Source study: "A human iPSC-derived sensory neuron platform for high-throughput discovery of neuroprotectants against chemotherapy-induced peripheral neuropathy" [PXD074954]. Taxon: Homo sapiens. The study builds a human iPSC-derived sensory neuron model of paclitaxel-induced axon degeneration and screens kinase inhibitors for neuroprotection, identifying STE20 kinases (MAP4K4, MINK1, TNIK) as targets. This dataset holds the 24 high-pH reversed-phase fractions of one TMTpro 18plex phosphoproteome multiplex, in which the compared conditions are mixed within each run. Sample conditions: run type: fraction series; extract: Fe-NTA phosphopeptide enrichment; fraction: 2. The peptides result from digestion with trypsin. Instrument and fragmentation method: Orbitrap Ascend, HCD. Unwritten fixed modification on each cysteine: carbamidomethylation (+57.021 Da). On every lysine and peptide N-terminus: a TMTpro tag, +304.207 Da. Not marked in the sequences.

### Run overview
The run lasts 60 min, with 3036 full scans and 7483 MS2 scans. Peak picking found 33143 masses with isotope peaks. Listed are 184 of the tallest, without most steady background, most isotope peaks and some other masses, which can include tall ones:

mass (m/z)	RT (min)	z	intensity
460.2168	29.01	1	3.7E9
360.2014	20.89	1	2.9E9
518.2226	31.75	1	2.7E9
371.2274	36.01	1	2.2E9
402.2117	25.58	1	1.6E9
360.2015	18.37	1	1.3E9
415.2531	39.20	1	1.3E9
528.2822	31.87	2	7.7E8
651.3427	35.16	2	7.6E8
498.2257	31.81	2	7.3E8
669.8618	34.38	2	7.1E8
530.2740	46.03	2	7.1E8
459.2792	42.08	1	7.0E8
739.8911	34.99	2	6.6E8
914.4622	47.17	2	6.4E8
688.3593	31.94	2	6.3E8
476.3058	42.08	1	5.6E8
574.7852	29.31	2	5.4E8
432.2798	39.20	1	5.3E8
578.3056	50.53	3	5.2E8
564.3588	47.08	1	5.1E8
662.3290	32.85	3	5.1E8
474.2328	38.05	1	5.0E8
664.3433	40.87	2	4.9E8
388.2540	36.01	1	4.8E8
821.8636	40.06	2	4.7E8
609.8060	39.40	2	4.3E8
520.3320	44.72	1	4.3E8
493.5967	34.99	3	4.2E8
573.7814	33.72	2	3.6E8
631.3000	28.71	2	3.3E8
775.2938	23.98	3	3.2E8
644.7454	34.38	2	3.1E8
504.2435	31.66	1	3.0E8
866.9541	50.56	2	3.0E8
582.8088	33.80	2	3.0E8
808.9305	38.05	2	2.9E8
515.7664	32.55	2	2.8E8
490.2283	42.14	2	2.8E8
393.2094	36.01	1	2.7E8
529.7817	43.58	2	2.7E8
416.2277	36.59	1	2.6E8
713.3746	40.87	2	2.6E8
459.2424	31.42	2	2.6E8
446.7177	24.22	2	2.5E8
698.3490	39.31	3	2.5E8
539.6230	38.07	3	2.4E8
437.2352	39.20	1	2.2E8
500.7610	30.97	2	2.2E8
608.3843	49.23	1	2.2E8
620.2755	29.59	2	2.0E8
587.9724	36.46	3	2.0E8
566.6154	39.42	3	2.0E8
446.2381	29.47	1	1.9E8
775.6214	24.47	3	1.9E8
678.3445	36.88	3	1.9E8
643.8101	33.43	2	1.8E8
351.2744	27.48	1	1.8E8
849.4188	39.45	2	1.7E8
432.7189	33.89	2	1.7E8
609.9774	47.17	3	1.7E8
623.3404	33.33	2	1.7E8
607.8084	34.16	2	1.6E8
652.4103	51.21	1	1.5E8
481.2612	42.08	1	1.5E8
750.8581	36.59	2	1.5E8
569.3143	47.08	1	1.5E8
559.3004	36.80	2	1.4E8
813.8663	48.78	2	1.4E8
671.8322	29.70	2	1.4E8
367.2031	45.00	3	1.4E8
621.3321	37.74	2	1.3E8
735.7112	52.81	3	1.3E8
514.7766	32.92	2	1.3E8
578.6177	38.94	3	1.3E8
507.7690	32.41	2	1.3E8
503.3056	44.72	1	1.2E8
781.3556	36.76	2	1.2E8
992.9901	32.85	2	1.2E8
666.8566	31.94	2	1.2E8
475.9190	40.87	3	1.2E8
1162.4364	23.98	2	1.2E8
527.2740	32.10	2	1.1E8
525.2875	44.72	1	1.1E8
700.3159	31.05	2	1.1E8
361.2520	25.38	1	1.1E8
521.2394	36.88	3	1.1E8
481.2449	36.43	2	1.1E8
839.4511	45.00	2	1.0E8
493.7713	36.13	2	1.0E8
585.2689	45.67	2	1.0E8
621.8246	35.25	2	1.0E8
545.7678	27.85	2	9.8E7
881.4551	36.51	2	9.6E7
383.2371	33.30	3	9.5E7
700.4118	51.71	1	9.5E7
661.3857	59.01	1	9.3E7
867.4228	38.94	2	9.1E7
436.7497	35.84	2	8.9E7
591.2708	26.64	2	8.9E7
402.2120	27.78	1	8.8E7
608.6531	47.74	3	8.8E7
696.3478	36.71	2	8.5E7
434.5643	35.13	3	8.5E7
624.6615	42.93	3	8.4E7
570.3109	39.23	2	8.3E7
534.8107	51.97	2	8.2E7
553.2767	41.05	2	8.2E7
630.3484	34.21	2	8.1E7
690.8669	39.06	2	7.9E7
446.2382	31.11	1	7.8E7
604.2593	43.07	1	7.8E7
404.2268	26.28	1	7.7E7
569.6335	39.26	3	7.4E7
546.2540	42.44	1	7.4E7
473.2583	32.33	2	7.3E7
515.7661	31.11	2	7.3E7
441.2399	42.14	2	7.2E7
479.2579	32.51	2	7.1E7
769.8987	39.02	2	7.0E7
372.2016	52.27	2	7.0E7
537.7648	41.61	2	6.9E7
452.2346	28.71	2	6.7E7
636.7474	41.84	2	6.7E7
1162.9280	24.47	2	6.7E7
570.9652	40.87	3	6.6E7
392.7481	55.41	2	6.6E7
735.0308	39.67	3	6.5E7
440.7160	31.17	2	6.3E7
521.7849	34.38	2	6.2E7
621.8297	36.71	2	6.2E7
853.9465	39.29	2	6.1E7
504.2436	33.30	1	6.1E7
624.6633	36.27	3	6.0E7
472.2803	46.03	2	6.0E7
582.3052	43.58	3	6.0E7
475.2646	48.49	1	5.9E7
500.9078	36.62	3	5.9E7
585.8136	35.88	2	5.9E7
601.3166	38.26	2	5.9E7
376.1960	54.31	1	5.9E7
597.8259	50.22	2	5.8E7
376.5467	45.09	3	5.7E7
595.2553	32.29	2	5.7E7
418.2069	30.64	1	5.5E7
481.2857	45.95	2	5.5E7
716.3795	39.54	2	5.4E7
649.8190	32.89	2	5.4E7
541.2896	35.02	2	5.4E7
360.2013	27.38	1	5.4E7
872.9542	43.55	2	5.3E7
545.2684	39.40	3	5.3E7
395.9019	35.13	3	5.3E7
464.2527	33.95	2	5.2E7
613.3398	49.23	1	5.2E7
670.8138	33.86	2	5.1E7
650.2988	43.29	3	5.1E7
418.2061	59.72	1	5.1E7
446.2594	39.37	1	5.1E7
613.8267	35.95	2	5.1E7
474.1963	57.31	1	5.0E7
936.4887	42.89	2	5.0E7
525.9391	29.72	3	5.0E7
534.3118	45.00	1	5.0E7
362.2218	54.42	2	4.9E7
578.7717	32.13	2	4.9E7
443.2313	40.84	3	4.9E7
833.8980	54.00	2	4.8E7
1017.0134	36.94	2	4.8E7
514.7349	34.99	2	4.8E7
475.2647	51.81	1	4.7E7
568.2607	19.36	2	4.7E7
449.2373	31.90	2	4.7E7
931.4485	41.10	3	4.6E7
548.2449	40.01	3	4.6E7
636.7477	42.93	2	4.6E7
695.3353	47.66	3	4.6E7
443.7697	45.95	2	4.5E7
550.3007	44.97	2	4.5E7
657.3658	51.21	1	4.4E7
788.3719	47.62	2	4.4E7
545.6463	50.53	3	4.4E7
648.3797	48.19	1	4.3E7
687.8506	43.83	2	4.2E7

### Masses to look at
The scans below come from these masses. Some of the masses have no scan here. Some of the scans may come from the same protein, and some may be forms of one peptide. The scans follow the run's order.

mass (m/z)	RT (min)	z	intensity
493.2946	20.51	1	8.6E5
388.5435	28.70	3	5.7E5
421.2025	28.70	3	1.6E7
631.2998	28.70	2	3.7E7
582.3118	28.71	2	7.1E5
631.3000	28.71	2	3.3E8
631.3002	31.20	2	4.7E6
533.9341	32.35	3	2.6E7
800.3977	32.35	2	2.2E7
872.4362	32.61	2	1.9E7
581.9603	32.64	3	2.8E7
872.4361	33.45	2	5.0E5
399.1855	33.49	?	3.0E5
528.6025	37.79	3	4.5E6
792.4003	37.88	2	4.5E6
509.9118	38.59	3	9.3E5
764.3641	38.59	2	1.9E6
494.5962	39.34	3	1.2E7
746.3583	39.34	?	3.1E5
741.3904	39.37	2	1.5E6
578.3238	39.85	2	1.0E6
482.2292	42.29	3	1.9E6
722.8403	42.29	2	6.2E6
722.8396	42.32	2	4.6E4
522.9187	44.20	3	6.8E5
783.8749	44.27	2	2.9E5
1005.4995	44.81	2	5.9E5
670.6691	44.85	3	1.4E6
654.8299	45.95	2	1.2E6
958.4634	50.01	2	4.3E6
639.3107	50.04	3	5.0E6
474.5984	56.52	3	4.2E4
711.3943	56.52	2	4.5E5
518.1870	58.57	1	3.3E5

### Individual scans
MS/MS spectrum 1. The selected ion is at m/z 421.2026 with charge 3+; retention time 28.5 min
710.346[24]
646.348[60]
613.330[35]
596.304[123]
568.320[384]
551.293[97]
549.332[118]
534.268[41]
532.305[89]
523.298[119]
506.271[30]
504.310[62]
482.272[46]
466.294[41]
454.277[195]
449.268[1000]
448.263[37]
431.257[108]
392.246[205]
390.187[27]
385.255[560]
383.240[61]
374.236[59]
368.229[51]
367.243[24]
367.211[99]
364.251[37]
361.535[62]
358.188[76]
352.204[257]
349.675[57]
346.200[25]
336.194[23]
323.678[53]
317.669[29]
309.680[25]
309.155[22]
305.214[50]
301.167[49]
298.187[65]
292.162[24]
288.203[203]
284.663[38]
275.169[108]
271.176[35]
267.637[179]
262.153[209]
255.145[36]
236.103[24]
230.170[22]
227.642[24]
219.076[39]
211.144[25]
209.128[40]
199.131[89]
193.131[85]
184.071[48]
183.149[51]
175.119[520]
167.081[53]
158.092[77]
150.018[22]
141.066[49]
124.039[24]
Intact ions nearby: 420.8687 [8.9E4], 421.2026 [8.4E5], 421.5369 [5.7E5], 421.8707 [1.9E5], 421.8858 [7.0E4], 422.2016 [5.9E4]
Interpreted peaks: 158.092 y1-17 | 175.119 y1 | 183.149 internal PL-28 | 193.131 y3^2+ | 211.144 internal PL | 227.642 y4-98^2+ | 271.176 y2-17 | 284.663 y5-98^2+ | 288.203 y2 | 305.214 whole tag | 364.251 a1 | 367.243 y3-18 | 368.229 y3-17 | 385.255 y3 | 392.246 b1 | 431.257 b2-18 | 449.268 b2 | 454.277 y4-98 | 532.305 b3-64 | 568.320 y5-98 | 596.304 b3 | 646.348 b4-64 | 710.346 b4
Best candidate: SGM(+15.99)NS(+79.97)PLR 0.99

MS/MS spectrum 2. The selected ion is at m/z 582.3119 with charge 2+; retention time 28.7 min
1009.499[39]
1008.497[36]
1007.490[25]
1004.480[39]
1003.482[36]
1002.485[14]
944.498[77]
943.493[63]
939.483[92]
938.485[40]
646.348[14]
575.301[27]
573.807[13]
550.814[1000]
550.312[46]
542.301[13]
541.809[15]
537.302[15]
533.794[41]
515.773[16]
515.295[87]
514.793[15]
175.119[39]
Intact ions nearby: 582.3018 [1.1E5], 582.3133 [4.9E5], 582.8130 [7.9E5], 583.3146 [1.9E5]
Interpreted peaks: 175.119 y1 | 550.312 y5-18 | 573.807 prec-17^2+ | 646.348 b4-64
Best candidate: SGM(+15.99)NS(-18.01)PLR 0.20; S(-18.01)GM(+15.99)NSPLR 0.10

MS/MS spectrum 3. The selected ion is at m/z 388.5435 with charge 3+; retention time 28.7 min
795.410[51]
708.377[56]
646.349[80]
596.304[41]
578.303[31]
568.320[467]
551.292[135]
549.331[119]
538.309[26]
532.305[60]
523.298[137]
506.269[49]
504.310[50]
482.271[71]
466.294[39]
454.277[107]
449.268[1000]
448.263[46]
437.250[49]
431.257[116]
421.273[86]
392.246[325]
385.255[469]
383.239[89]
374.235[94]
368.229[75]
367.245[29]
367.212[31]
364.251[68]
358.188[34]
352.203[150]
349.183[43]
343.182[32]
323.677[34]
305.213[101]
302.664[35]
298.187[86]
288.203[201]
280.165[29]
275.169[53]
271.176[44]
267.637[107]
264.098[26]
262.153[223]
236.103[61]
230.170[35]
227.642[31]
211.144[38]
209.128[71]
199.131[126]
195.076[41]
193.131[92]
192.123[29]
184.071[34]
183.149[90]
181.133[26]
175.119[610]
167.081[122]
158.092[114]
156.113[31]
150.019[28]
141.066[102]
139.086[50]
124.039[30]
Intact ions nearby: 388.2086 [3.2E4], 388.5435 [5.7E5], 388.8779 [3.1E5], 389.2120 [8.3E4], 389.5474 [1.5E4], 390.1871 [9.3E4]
Against scan 1, this peptide measures about 97.98 Da lighter. The peaks in common include scan 1's b1, b2, b3, y1, y2, y3 and y3^2+.
Interpreted peaks: 139.086 internal S(-18.01)P-28 | 158.092 y1-17 | 167.081 internal S(-18.01)P | 175.119 y1 | 183.149 internal PL-28 | 184.071 internal NS(-18.01) | 193.131 y3^2+ | 211.144 internal PL | 227.642 y4^2+ | 262.153 internal S(-18.01)PL-18 | 271.176 y2-17 | 280.165 internal S(-18.01)PL | 288.203 y2 | 305.213 whole tag | 364.251 a1 | 367.212 prec-64^3+ | 367.245 y3-18 | 368.229 y3-17 | 385.255 y3 | 392.246 b1 | 421.273 a2 | 431.257 b2-18 | 437.250 y4-17 | 449.268 b2 | 454.277 y4 | 532.305 b3-64 | 551.292 y5-17 | 568.320 y5 | 596.304 b3 | 646.349 b4-64 | 708.377 y7-64
Best candidate: SGM(+15.99)NS(-18.01)PLR 0.90

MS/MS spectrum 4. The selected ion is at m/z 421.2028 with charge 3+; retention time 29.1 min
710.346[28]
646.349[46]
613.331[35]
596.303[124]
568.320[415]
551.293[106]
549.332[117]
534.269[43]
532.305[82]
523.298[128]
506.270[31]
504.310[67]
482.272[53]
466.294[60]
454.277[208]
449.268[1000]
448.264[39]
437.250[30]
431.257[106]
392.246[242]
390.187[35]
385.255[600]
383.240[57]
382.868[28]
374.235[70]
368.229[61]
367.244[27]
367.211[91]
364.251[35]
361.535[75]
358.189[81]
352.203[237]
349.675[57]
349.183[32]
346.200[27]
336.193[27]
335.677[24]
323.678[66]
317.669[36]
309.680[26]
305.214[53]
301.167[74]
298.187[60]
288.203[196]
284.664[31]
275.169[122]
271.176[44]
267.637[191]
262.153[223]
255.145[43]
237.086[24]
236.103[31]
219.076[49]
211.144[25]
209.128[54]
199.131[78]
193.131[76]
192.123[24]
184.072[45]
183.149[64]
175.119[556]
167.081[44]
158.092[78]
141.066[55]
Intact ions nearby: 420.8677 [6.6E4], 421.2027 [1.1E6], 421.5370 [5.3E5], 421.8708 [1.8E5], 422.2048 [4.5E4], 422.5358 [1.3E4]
Same precursor as scan 1. Recurring here: that scan's b1, b2, b3, b4, y1, y2, y3 and y3^2+.
Interpreted peaks: 158.092 y1-17 | 175.119 y1 | 183.149 internal PL-28 | 193.131 y3^2+ | 211.144 internal PL | 271.176 y2-17 | 284.664 y5-98^2+ | 288.203 y2 | 305.214 whole tag | 364.251 a1 | 367.244 y3-18 | 368.229 y3-17 | 385.255 y3 | 392.246 b1 | 431.257 b2-18 | 449.268 b2 | 454.277 y4-98 | 532.305 b3-64 | 596.303 b3 | 646.349 b4-64 | 710.346 b4
Best candidate: SGM(+15.99)NS(+79.97)PLR 0.99

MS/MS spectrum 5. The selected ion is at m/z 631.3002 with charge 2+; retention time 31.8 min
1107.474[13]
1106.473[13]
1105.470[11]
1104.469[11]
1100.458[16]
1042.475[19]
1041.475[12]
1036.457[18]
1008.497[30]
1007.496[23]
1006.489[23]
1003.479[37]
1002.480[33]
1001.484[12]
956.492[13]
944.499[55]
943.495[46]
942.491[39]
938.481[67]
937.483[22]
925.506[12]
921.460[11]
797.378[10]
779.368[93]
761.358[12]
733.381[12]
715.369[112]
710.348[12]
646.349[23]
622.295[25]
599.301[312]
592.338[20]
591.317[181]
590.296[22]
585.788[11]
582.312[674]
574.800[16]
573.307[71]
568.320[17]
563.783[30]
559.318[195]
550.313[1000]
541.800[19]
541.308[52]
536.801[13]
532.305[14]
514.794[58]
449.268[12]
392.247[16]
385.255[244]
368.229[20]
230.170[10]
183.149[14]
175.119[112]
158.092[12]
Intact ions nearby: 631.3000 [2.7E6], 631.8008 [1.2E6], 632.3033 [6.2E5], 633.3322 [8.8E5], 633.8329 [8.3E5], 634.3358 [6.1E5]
Same neutral mass as scan 1, at another charge, but 3 min later. The peaks in common include scan 1's b1, b2, b4, y1 and y3.
Interpreted peaks: 158.092 y1-17 | 175.119 y1 | 368.229 y3-17 | 385.255 y3 | 392.247 b1 | 449.268 b2 | 532.305 b3-64 | 568.320 y5-98 | 582.312 prec-98^2+ | 599.301 prec-64^2+ | 622.295 prec-18^2+ | 646.349 b4-64 | 710.348 b4 | 779.368 b5-98
Best candidate: SGM(+15.99)NS(+79.97)PLR 0.99

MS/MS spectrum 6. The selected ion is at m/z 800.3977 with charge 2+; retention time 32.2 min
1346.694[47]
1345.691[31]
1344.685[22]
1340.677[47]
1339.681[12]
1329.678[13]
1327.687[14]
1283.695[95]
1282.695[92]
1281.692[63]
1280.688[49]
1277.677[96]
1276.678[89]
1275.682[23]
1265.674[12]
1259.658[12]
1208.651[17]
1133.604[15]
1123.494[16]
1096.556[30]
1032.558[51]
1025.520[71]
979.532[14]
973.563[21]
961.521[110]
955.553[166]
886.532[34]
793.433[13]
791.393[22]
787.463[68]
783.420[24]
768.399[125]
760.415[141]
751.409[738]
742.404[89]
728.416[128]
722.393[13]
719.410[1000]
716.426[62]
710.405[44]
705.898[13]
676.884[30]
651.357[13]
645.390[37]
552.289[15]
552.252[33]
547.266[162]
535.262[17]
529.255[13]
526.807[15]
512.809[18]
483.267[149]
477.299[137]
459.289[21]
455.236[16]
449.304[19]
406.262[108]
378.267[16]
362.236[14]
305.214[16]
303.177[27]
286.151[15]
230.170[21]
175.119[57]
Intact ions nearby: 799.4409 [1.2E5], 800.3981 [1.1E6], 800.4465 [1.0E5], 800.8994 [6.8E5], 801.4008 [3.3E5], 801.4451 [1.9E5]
Interpreted peaks: 175.119 y1 | 286.151 y2-17 | 303.177 y2 | 305.214 whole tag | 378.267 a1 | 406.262 b1 | 449.304 a2 | 459.289 b2-18 | 477.299 b2 | 483.267 y4-64 | 529.255 y4-18 | 547.266 y4 | 645.390 b4 | 716.426 b5 | 751.409 prec-98^2+ | 768.399 prec-64^2+ | 787.463 b6 | 791.393 prec-18^2+ | 886.532 b7 | 955.553 b8-98 | 1025.520 y10-98 | 1096.556 y11-98 | 1123.494 y10
Best candidate: TAPAAAVS(+79.97)PM(+15.99)QR 0.99

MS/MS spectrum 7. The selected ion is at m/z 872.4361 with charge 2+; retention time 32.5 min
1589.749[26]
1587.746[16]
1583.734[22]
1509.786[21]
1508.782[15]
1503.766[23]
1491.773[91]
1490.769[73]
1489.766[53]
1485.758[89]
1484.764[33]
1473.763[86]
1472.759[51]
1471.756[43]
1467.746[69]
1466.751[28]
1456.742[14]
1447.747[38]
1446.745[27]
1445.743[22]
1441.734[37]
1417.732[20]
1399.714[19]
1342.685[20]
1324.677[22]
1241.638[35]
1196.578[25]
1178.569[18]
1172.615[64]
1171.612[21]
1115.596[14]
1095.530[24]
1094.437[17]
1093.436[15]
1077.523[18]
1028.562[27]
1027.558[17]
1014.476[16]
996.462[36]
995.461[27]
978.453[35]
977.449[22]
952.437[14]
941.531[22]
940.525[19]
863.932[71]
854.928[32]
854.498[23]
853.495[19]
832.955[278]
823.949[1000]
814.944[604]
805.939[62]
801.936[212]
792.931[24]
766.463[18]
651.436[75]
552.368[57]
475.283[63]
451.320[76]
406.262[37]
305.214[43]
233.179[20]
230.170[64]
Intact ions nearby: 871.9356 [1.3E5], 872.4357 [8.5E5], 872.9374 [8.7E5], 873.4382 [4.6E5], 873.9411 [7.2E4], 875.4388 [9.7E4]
Interpreted peaks: 305.214 whole tag | 406.262 b1 | 451.320 y1 | 475.283 b2-98 | 552.368 y2 | 651.436 y3 | 766.463 y4 | 853.495 y5 | 940.525 y6 | 941.531 y6 13C | 995.461 b8-98 | 1027.558 y7 | 1093.436 b8 | 1094.437 b8 13C | 1171.612 y9
Best candidate: TS(+79.97)GSSSSDVTK 0.85

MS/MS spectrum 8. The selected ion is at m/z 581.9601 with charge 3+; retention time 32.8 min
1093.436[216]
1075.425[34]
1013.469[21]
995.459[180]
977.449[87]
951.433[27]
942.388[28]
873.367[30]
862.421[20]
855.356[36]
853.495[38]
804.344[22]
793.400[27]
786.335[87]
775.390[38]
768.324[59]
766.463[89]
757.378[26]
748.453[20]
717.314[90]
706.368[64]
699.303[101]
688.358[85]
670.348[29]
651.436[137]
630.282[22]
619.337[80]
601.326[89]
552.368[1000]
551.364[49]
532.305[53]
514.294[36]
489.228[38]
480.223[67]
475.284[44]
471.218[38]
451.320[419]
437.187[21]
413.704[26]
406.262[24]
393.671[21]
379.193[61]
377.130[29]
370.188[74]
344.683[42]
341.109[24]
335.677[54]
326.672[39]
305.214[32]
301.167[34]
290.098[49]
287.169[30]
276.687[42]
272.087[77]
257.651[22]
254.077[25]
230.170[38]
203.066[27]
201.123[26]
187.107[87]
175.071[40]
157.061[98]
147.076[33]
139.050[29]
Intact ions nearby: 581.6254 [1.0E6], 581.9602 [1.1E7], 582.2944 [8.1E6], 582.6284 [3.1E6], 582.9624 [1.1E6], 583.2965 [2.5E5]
Same neutral mass as scan 7, at another charge and at about the same time. The peaks in common include scan 7's b1, b8, y1, y2, y3, y4 and y5.
Interpreted peaks: 147.076 internal SS-28 | 157.061 internal SS-18 | 175.071 internal SS | 201.123 internal VT | 203.066 internal SD | 272.087 internal SSD-18 | 276.687 y2^2+ | 290.098 internal SSD | 305.214 whole tag | 377.130 internal SSSD | 406.262 b1 | 451.320 y1 | 475.284 b2-98 | 532.305 b3-98 | 552.368 y2 | 619.337 b4-98 | 630.282 b3 | 651.436 y3 | 699.303 b4-18 | 706.368 b5-98 | 717.314 b4 | 748.453 y4-18 | 766.463 y4 | 786.335 b5-18 | 793.400 b6-98 | 804.344 b5 | 853.495 y5 | 873.367 b6-18 | 995.459 b8-98 | 1075.425 b8-18 | 1093.436 b8
Best candidate: TS(+79.97)GSSSSDVTK 0.95

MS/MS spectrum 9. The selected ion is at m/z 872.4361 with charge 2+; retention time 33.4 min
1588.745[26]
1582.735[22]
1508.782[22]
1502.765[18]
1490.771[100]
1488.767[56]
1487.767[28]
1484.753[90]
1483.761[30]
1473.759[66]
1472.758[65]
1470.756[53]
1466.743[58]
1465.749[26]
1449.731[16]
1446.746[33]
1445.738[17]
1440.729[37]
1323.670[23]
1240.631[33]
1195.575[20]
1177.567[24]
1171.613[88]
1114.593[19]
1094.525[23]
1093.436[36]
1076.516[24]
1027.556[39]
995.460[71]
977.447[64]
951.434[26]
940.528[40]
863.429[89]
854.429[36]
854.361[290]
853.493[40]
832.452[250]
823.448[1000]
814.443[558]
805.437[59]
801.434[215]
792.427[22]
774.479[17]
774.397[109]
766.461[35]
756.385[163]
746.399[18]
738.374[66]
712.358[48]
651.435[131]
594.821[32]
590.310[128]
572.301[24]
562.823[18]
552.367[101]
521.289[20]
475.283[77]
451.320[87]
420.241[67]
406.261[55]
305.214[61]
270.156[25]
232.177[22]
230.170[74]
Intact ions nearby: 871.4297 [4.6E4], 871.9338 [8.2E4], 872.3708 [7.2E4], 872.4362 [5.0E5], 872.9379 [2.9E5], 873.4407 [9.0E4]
Same precursor as scan 7. The peaks in common include that scan's y1, y2, y3, y4, y5, y6, y7 and y9.
Interpreted peaks: 305.214 whole tag | 406.261 b1 | 451.320 y1 | 475.283 b2-98 | 552.367 y2 | 651.435 y3 | 766.461 y4 | 823.448 prec-98^2+ | 853.493 y5 | 863.429 prec-18^2+ | 940.528 y6 | 995.460 b8-98 | 1027.556 y7 | 1093.436 b8 | 1094.525 b9-98 | 1114.593 y8 | 1171.613 y9 | 1195.575 b10-98 | 1240.631 y10-98
Best candidate: TS(+79.97)GSSSSDVTK 0.98

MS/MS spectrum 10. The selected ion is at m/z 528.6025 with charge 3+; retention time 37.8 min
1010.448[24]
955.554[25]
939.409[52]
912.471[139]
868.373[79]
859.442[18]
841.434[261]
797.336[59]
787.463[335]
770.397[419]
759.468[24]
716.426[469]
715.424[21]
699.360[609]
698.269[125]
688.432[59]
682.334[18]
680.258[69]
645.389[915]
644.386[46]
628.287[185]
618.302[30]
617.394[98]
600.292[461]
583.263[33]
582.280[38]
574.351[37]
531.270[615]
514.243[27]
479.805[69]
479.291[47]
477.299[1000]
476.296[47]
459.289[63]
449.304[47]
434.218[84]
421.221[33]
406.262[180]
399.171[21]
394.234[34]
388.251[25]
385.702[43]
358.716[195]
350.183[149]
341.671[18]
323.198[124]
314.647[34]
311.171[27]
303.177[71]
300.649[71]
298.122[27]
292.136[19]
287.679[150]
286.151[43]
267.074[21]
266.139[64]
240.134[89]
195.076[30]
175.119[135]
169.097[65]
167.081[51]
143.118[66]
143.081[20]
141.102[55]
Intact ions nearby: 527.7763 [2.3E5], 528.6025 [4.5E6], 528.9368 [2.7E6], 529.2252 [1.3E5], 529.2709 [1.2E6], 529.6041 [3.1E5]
Compared with scan 6, this peptide measures about 16.00 Da lighter. Recurring here: that scan's b1, b2, b4, b5, b6, y1 and y2. Shifted by that mass: that scan's y4 to 531.270.
Interpreted peaks: 141.102 internal AP-28 | 143.081 internal AA | 169.097 internal AP | 175.119 y1 | 240.134 internal APA | 266.139 y4^2+ | 267.074 internal VS(+79.97) | 286.151 y2-17 | 300.649 y5-98^2+ | 303.177 y2 | 311.171 internal APAA | 350.183 y6-98^2+ | 385.702 y7-98^2+ | 399.171 y6^2+ | 406.262 b1 | 421.221 y8-98^2+ | 434.218 y3 | 449.304 a2 | 459.289 b2-18 | 477.299 b2 | 514.243 y4-17 | 531.270 y4 | 574.351 b3 | 600.292 y5-98 | 617.394 a4 | 645.389 b4 | 680.258 y5-18 | 688.432 a5 | 698.269 y5 | 699.360 y6-98 | 716.426 b5 | 759.468 a6 | 770.397 y7-98 | 787.463 b6 | 797.336 y6 | 841.434 y8-98 | 868.373 y7 | 912.471 y9-98 | 939.409 y8 | 955.554 b8-98 | 1010.448 y9
Best candidate: TAPAAAVS(+79.97)PMQR 0.99

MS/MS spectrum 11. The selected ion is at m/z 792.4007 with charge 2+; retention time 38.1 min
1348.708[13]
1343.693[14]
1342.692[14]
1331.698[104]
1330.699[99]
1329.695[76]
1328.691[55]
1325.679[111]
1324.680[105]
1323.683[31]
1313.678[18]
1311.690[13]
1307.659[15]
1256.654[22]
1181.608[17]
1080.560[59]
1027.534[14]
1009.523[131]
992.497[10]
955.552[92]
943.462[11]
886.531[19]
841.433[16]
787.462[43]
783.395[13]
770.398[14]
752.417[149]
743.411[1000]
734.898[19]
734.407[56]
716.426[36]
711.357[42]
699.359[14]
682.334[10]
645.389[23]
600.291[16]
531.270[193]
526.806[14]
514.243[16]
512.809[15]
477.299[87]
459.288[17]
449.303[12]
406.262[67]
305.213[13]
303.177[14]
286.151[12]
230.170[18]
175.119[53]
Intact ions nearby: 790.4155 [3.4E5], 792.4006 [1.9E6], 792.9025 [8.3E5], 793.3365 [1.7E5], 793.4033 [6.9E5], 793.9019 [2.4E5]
Same neutral mass as scan 10, in a different charge state and at about the same time. Shared peaks include scan 10's b1, b2, b4, b5, b6, y1, y2 and y4.
Interpreted peaks: 175.119 y1 | 286.151 y2-17 | 303.177 y2 | 305.213 whole tag | 406.262 b1 | 449.303 a2 | 459.288 b2-18 | 477.299 b2 | 514.243 y4-17 | 531.270 y4 | 600.291 y5-98 | 645.389 b4 | 699.359 y6-98 | 716.426 b5 | 743.411 prec-98^2+ | 770.398 y7-98 | 783.395 prec-18^2+ | 787.462 b6 | 841.433 y8-98 | 886.531 b7 | 955.552 b8-98 | 1009.523 y10-98 | 1080.560 y11-98
Best candidate: TAPAAAVS(+79.97)PMQR 0.99

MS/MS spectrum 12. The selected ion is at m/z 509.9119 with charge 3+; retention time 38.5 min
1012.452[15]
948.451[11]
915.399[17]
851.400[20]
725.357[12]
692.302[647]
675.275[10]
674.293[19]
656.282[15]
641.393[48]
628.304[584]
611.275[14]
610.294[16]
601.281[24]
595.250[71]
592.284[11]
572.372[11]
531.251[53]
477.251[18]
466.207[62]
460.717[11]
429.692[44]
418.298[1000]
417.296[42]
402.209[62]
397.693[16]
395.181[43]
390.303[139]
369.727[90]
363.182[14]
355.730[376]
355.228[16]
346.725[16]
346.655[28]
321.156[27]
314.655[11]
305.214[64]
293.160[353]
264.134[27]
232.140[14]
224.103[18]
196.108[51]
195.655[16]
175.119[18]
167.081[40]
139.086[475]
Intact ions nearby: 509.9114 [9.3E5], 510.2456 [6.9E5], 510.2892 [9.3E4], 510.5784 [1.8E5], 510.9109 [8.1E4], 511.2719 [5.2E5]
Interpreted peaks: 175.119 y1 | 232.140 y2 | 305.214 whole tag | 314.655 y6-64^2+ | 346.655 y6^2+ | 363.182 y7-64^2+ | 390.303 a1 | 395.181 y7^2+ | 402.209 y4-64 | 418.298 b1 | 429.692 y8-98^2+ | 466.207 y4 | 477.251 prec-98^3+ | 531.251 y5-64 | 572.372 b3 | 595.250 y5 | 628.304 y6-64 | 641.393 b4-98 | 674.293 y6-18 | 675.275 y6-17 | 692.302 y6 | 725.357 y7-64 | 915.399 y9-98 | 1012.452 y10-98
Best candidate: IPGS(+79.97)PPESM(+15.99)GR 0.99

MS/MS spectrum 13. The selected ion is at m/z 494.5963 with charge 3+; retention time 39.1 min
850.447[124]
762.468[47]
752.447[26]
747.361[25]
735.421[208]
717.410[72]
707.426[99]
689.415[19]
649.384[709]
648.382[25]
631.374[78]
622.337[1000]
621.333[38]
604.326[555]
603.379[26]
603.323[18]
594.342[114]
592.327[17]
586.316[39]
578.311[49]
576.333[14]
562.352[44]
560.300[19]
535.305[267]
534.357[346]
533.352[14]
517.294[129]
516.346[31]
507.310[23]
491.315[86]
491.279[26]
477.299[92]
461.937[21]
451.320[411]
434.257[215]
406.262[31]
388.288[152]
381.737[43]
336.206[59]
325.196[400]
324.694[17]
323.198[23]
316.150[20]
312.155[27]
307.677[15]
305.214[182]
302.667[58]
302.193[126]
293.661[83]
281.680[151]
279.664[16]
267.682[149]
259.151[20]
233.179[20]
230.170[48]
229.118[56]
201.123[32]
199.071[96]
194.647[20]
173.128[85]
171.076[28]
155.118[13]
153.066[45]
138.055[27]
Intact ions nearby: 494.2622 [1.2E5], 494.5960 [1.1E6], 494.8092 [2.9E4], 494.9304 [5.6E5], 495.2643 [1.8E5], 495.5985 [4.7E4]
Interpreted peaks: 173.128 internal SL-28 | 201.123 internal SL | 229.118 internal LD | 267.682 y2-98^2+ | 305.214 whole tag | 316.150 internal SLD | 325.196 y3-98^2+ | 381.737 y4-98^2+ | 406.262 a1 | 434.257 b1 | 451.320 y1 | 461.937 prec-98^3+ | 507.310 a2 | 517.294 b2-18 | 534.357 y2-98 | 535.305 b2 | 594.342 a3 | 604.326 b3-18 | 622.337 b3 | 649.384 y3-98 | 707.426 a4 | 717.410 b4-18 | 735.421 b4 | 747.361 y3 | 762.468 y4-98 | 850.447 b5
Best candidate: ETSLDT(+79.97)K 0.99

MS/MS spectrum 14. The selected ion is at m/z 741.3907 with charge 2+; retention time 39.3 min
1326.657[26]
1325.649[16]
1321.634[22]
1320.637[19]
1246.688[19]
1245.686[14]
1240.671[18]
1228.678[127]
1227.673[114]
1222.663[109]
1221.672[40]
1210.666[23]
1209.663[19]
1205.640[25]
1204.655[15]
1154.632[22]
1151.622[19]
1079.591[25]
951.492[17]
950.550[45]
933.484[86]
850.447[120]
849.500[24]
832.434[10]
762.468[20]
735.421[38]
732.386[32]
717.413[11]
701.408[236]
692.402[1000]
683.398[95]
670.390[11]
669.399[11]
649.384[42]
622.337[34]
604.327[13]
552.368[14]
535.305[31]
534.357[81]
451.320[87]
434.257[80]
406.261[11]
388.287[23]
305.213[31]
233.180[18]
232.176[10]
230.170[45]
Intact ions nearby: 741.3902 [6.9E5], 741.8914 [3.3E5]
Same neutral mass as scan 13, at another charge and at about the same time. Recurring here: scan 13's b1, b2, b3, b4, b5 and y1.
Interpreted peaks: 305.213 whole tag | 406.261 a1 | 434.257 b1 | 451.320 y1 | 534.357 y2-98 | 535.305 b2 | 604.327 b3-18 | 622.337 b3 | 649.384 y3-98 | 692.402 prec-98^2+ | 717.413 b4-18 | 732.386 prec-18^2+ | 735.421 b4 | 762.468 y4-98 | 832.434 b5-18 | 849.500 y5-98 | 850.447 b5 | 933.484 b6-98 | 950.550 y6-98
Best candidate: ETSLDT(+79.97)K 0.99

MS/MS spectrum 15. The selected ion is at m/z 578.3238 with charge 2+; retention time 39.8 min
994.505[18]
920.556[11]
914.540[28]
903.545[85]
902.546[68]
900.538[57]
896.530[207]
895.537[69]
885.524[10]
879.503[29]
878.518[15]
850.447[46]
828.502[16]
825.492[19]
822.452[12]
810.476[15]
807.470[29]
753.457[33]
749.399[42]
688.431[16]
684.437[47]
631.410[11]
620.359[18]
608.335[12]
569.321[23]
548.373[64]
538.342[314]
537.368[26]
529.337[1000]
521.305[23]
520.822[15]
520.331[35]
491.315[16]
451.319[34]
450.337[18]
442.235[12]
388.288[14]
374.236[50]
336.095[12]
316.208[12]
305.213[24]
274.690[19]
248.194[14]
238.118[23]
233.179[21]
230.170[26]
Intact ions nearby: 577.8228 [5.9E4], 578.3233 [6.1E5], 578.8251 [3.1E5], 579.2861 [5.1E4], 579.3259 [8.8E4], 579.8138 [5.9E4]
Interpreted peaks: no assignments
Best candidate: no confident match

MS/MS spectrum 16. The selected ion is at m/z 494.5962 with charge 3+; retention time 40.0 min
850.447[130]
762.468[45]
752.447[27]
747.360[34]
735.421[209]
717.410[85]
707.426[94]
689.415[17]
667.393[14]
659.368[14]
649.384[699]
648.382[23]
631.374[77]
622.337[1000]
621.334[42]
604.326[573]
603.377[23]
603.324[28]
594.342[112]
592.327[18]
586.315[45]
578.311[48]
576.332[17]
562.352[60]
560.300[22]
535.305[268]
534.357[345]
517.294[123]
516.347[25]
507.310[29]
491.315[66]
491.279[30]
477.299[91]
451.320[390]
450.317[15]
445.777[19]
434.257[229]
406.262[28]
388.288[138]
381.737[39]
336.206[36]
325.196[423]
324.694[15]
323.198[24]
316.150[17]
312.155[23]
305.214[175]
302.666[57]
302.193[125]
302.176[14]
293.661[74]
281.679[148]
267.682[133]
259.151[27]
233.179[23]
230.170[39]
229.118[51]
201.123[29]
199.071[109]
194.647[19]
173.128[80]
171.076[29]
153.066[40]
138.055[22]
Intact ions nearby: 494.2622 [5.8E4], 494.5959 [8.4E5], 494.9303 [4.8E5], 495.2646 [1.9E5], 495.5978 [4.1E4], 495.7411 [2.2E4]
The same neutral mass as scan 14, at another charge. The peaks in common include that scan's b1, b2, b3, b4, b5 and y1.
Interpreted peaks: 173.128 internal SL-28 | 201.123 internal SL | 229.118 internal LD | 267.682 y2-98^2+ | 305.214 whole tag | 316.150 internal SLD | 325.196 y3-98^2+ | 381.737 y4-98^2+ | 406.262 a1 | 434.257 b1 | 451.320 y1 | 507.310 a2 | 517.294 b2-18 | 534.357 y2-98 | 535.305 b2 | 594.342 a3 | 604.326 b3-18 | 622.337 b3 | 649.384 y3-98 | 707.426 a4 | 717.410 b4-18 | 735.421 b4 | 747.360 y3 | 762.468 y4-98 | 850.447 b5
Best candidate: ETSLDT(+79.97)K 0.99

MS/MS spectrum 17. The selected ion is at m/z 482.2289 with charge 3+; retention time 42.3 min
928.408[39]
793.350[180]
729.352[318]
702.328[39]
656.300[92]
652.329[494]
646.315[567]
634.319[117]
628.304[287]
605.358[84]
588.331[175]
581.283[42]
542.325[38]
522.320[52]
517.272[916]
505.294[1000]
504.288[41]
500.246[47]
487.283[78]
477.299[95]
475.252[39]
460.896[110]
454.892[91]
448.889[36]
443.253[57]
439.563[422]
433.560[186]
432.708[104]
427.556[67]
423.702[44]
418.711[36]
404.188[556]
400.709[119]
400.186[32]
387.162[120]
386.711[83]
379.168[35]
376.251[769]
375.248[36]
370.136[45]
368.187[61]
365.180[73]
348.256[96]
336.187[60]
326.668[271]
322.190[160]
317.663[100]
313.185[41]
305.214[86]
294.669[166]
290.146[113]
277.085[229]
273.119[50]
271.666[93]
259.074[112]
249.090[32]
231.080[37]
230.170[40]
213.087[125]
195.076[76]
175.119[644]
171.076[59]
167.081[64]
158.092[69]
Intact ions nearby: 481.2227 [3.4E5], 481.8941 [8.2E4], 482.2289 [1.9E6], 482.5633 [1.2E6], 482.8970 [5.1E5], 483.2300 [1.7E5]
Interpreted peaks: 158.092 y1-17 | 175.119 y1 | 249.090 internal EM(+15.99)-28 | 259.074 internal EM(+15.99)-18 | 273.119 y2-17 | 277.085 internal EM(+15.99) | 290.146 y2 | 305.214 whole tag | 348.256 a1 | 376.251 b1 | 387.162 y3-17 | 404.188 y3 | 460.896 prec-64^3+ | 477.299 a2 | 487.283 b2-18 | 500.246 y4-17 | 505.294 b2 | 517.272 y4 | 588.331 b3-64 | 628.304 y5-18 | 634.319 b3-18 | 646.315 y5 | 652.329 b3 | 729.352 y6-64 | 793.350 y6 | 928.408 b5
Best candidate: AEM(+15.99)M(+15.99)ELNDR 0.99

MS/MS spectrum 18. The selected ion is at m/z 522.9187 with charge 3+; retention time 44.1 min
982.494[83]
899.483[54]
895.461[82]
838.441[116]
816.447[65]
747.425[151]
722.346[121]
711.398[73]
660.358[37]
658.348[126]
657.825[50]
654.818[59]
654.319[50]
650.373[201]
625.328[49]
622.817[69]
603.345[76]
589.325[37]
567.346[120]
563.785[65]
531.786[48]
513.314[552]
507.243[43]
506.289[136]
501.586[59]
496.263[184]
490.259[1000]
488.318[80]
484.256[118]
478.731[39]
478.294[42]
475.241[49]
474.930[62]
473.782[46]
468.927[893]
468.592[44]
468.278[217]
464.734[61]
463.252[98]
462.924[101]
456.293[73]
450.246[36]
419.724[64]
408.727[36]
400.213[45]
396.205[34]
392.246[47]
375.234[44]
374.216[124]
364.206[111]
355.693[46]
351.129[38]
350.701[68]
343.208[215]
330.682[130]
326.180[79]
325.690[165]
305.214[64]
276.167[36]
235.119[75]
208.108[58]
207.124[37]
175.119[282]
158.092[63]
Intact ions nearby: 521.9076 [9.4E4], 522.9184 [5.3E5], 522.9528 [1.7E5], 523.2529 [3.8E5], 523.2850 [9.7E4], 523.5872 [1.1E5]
Interpreted peaks: 158.092 y1-17 | 175.119 y1 | 207.124 internal PH-28 | 235.119 internal PH | 305.214 whole tag | 325.690 y6^2+ | 326.180 y3-17 | 343.208 y3 | 374.216 y7^2+ | 392.246 b1 | 408.727 y8-98^2+ | 456.293 y4 | 478.294 a2 | 478.731 b6-98^2+ | 490.259 prec-98^3+ | 501.586 prec-64^3+ | 506.289 b2 | 507.243 b7-98^2+ | 513.314 y5 | 563.785 b8-98^2+ | 589.325 b3-64 | 625.328 a3 | 650.373 y6 | 722.346 b4-98 | 747.425 y7 | 816.447 y8-98
Best candidate: SNM(+15.99)S(+79.97)PHGLPAR 0.99

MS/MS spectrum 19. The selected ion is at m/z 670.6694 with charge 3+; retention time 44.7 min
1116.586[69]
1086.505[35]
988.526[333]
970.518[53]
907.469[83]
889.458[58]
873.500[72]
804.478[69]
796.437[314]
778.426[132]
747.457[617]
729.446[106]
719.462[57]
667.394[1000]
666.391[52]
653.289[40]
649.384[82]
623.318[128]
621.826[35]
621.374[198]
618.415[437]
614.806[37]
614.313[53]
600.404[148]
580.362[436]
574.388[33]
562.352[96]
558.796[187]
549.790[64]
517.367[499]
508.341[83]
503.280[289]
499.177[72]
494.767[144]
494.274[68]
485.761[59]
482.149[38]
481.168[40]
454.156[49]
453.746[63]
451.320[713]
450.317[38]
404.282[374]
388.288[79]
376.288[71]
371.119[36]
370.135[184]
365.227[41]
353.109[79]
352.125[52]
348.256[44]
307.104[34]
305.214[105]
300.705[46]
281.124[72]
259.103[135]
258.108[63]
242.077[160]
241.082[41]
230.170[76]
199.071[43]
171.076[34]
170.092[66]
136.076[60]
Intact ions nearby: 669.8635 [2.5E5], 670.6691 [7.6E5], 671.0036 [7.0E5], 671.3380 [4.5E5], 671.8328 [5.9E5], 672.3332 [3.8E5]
Interpreted peaks: 258.108 internal QE | 305.214 whole tag | 376.288 a1 | 404.282 b1 | 451.320 y1 | 453.746 y5-18^2+ | 517.367 b2 | 562.352 y2-18 | 580.362 y2 | 600.404 b3-18 | 618.415 b3 | 649.384 y3-18 | 667.394 y3 | 719.462 a4 | 729.446 b4-18 | 747.457 b4 | 778.426 y4-18 | 796.437 y4 | 804.478 b5 | 873.500 b6-98 | 907.469 y5-17 | 988.526 b7-98 | 1086.505 b7 | 1116.586 b8-98
Best candidate: VLTEGS(+79.97)DQESEK 0.99

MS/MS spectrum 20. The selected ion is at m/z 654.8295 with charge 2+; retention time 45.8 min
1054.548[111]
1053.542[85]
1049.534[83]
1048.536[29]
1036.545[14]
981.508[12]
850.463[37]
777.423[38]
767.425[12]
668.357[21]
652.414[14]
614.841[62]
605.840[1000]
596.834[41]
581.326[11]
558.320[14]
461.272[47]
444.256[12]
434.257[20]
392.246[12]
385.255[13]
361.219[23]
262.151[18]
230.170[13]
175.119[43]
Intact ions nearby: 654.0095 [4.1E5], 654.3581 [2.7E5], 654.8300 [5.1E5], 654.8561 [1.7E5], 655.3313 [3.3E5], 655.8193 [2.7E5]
Interpreted peaks: 175.119 y1 | 262.151 y2 | 361.219 y3 | 434.257 b1 | 444.256 y4-98 | 581.326 b2 | 605.840 prec-98^2+ | 668.357 b3 | 767.425 b4 | 777.423 y7-98 | 850.463 b5-98
Best candidate: EFSVT(+79.97)VSR 0.99

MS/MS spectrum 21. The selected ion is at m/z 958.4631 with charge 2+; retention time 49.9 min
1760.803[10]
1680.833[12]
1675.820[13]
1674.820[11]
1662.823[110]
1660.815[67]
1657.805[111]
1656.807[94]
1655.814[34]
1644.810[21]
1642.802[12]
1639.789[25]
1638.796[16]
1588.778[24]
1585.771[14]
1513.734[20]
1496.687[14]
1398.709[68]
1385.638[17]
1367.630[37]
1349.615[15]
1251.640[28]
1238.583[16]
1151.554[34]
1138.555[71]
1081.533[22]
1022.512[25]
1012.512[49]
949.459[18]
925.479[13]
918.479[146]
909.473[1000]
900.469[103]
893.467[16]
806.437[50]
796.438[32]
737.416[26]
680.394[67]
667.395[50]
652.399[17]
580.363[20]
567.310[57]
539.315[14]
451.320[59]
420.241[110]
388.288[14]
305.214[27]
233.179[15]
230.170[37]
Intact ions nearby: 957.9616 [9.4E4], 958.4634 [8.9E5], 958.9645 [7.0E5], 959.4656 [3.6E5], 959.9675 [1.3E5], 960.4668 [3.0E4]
Interpreted peaks: 305.214 whole tag | 420.241 b1 | 451.320 y1 | 539.315 a2 | 567.310 b2 | 580.363 y2 | 652.399 a3 | 667.395 y3 | 680.394 b3 | 737.416 b4 | 796.438 y4 | 806.437 b5-98 | 893.467 b6-98 | 909.473 prec-98^2+ | 925.479 y5 | 949.459 prec-18^2+ | 1012.512 y6 | 1022.512 b7-98 | 1081.533 y7-98 | 1138.555 y8-98 | 1151.554 b8-98 | 1238.583 b9-98 | 1251.640 y9-98 | 1349.615 y9 | 1367.630 b10-98 | 1398.709 y10-98 | 1496.687 y10
Best candidate: DFLGS(+79.97)SEESEK 0.98

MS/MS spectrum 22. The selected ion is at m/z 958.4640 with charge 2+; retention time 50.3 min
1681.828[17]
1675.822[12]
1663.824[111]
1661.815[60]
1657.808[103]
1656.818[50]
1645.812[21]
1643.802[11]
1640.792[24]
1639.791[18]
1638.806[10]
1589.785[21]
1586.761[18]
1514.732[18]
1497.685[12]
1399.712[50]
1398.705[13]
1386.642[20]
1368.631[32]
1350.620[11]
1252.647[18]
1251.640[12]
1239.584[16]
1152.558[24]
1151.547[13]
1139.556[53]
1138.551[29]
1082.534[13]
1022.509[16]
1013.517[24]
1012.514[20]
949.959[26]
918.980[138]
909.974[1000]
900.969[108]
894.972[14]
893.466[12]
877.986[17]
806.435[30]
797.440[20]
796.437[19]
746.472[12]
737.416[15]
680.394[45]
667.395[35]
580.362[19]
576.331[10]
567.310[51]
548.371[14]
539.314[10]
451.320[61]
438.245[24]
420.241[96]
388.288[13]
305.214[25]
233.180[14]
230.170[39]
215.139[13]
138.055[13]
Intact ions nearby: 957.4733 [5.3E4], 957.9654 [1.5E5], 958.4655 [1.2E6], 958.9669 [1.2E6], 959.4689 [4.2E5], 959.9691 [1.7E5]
The same precursor as scan 21 and at about the same time. Shared peaks include that scan's b2, b3, b4, y1, y2, y3, y4 and y6.
Interpreted peaks: 305.214 whole tag | 420.241 b1 | 451.320 y1 | 539.314 a2 | 567.310 b2 | 580.362 y2 | 667.395 y3 | 680.394 b3 | 737.416 b4 | 796.437 y4 | 806.435 b5-98 | 893.466 b6-98 | 1012.514 y6 | 1013.517 y6 13C | 1022.509 b7-98 | 1138.551 y8-98 | 1151.547 b8-98 | 1251.640 y9-98 | 1252.647 y9-98 13C | 1398.705 y10-98
Best candidate: DFLGS(+79.97)SEESEK 0.95

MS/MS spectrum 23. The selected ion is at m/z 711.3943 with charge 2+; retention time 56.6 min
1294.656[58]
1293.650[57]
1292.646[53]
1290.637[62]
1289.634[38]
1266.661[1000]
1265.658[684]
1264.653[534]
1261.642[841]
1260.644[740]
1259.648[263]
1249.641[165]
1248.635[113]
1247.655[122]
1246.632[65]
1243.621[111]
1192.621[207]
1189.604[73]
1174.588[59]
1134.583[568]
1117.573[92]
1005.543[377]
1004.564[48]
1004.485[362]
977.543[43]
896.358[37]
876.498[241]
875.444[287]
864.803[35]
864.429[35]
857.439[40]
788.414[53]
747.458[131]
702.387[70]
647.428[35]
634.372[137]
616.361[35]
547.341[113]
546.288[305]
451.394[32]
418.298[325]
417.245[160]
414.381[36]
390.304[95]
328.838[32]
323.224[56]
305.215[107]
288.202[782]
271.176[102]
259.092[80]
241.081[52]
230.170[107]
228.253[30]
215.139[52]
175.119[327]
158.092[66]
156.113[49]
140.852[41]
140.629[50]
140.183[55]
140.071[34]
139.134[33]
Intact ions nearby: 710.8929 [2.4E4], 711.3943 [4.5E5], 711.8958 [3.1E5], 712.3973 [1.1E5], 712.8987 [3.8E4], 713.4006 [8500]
Interpreted peaks: 158.092 y1-17 | 175.119 y1 | 241.081 internal EE-18 | 259.092 internal EE | 271.176 y2-17 | 288.202 y2 | 305.215 whole tag | 390.304 a1 | 417.245 y3 | 418.298 b1 | 546.288 y4 | 547.341 b2 | 616.361 b3-18 | 634.372 b3 | 702.387 prec-18^2+ | 747.458 b4 | 788.414 y6 | 857.439 y7-18 | 875.444 y7 | 876.498 b5 | 977.543 a6 | 1004.485 y8 | 1005.543 b6 | 1134.583 b7
Best candidate: IESLEEEIR 0.99

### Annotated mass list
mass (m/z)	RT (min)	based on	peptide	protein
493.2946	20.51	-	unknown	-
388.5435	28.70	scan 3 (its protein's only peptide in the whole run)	SGM(+15.99)NS(-18.01)PLR	ZNF148 (rests on one peptide)
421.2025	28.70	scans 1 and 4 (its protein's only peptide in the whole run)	SGM(+15.99)NS(+79.97)PLR	ZNF148 (rests on one peptide)
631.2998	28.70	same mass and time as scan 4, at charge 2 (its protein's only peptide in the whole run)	SGM(+15.99)NS(+79.97)PLR	ZNF148 (rests on one peptide)
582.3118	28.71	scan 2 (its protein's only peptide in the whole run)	SGM(+15.99)NS(-18.01)PLR (only a guess)	ZNF148, if the peptide is right (rests on one peptide)
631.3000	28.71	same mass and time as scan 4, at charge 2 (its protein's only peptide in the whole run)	SGM(+15.99)NS(+79.97)PLR	ZNF148 (rests on one peptide)
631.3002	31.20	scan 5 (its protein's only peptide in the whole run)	SGM(+15.99)NS(+79.97)PLR	ZNF148 (rests on one peptide)
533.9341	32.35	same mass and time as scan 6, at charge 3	TAPAAAVS(+79.97)PM(+15.99)QR	SPECC1
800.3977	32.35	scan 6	TAPAAAVS(+79.97)PM(+15.99)QR	SPECC1
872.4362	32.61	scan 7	TS(+79.97)GSSSSDVTK	SPECC1
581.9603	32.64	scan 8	TS(+79.97)GSSSSDVTK	SPECC1
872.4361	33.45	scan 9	TS(+79.97)GSSSSDVTK	SPECC1
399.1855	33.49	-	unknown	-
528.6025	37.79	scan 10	TAPAAAVS(+79.97)PMQR	SPECC1
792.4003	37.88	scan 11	TAPAAAVS(+79.97)PMQR	SPECC1
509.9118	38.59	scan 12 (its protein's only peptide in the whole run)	IPGS(+79.97)PPESM(+15.99)GR	GDI2 (rests on one peptide)
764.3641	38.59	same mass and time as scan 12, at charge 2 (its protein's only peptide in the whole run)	IPGS(+79.97)PPESM(+15.99)GR	GDI2 (rests on one peptide)
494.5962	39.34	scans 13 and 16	ETSLDT(+79.97)K	GFAP
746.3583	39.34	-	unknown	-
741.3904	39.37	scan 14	ETSLDT(+79.97)K	GFAP
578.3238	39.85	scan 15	unknown	-
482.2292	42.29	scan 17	AEM(+15.99)M(+15.99)ELNDR	GFAP
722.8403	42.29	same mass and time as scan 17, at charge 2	AEM(+15.99)M(+15.99)ELNDR	GFAP
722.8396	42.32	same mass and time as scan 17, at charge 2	AEM(+15.99)M(+15.99)ELNDR	GFAP
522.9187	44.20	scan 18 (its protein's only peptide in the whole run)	SNM(+15.99)S(+79.97)PHGLPAR	MTA1 (rests on one peptide)
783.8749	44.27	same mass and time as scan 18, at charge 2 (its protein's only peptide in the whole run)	SNM(+15.99)S(+79.97)PHGLPAR	MTA1 (rests on one peptide)
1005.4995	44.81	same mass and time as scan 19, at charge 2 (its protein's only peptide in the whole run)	VLTEGS(+79.97)DQESEK	ZNF660 (rests on one peptide)
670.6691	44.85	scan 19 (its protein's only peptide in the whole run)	VLTEGS(+79.97)DQESEK	ZNF660 (rests on one peptide)
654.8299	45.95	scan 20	EFSVT(+79.97)VSR	SPECC1
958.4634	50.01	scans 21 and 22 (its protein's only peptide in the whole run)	DFLGS(+79.97)SEESEK	LLGL1 (rests on one peptide)
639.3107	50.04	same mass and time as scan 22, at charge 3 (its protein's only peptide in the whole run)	DFLGS(+79.97)SEESEK	LLGL1 (rests on one peptide)
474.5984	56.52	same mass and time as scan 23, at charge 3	IESLEEEIR	GFAP
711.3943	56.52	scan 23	IESLEEEIR	GFAP
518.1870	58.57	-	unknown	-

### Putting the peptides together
- Scans 6, 7, 8, 9, 10, 11 and 20: 3 peptides of Cytospin-B (SPECC1, Q5M775). These scans cover residues 110-117, 311-321 and 856-867 of its 1068 residues.
- Scans 13, 14, 16, 17 and 23: 3 peptides of Glial fibrillary acidic protein (GFAP, P14136). These scans cover residues 71-79, 190-198 and 391-397 of its 432 residues.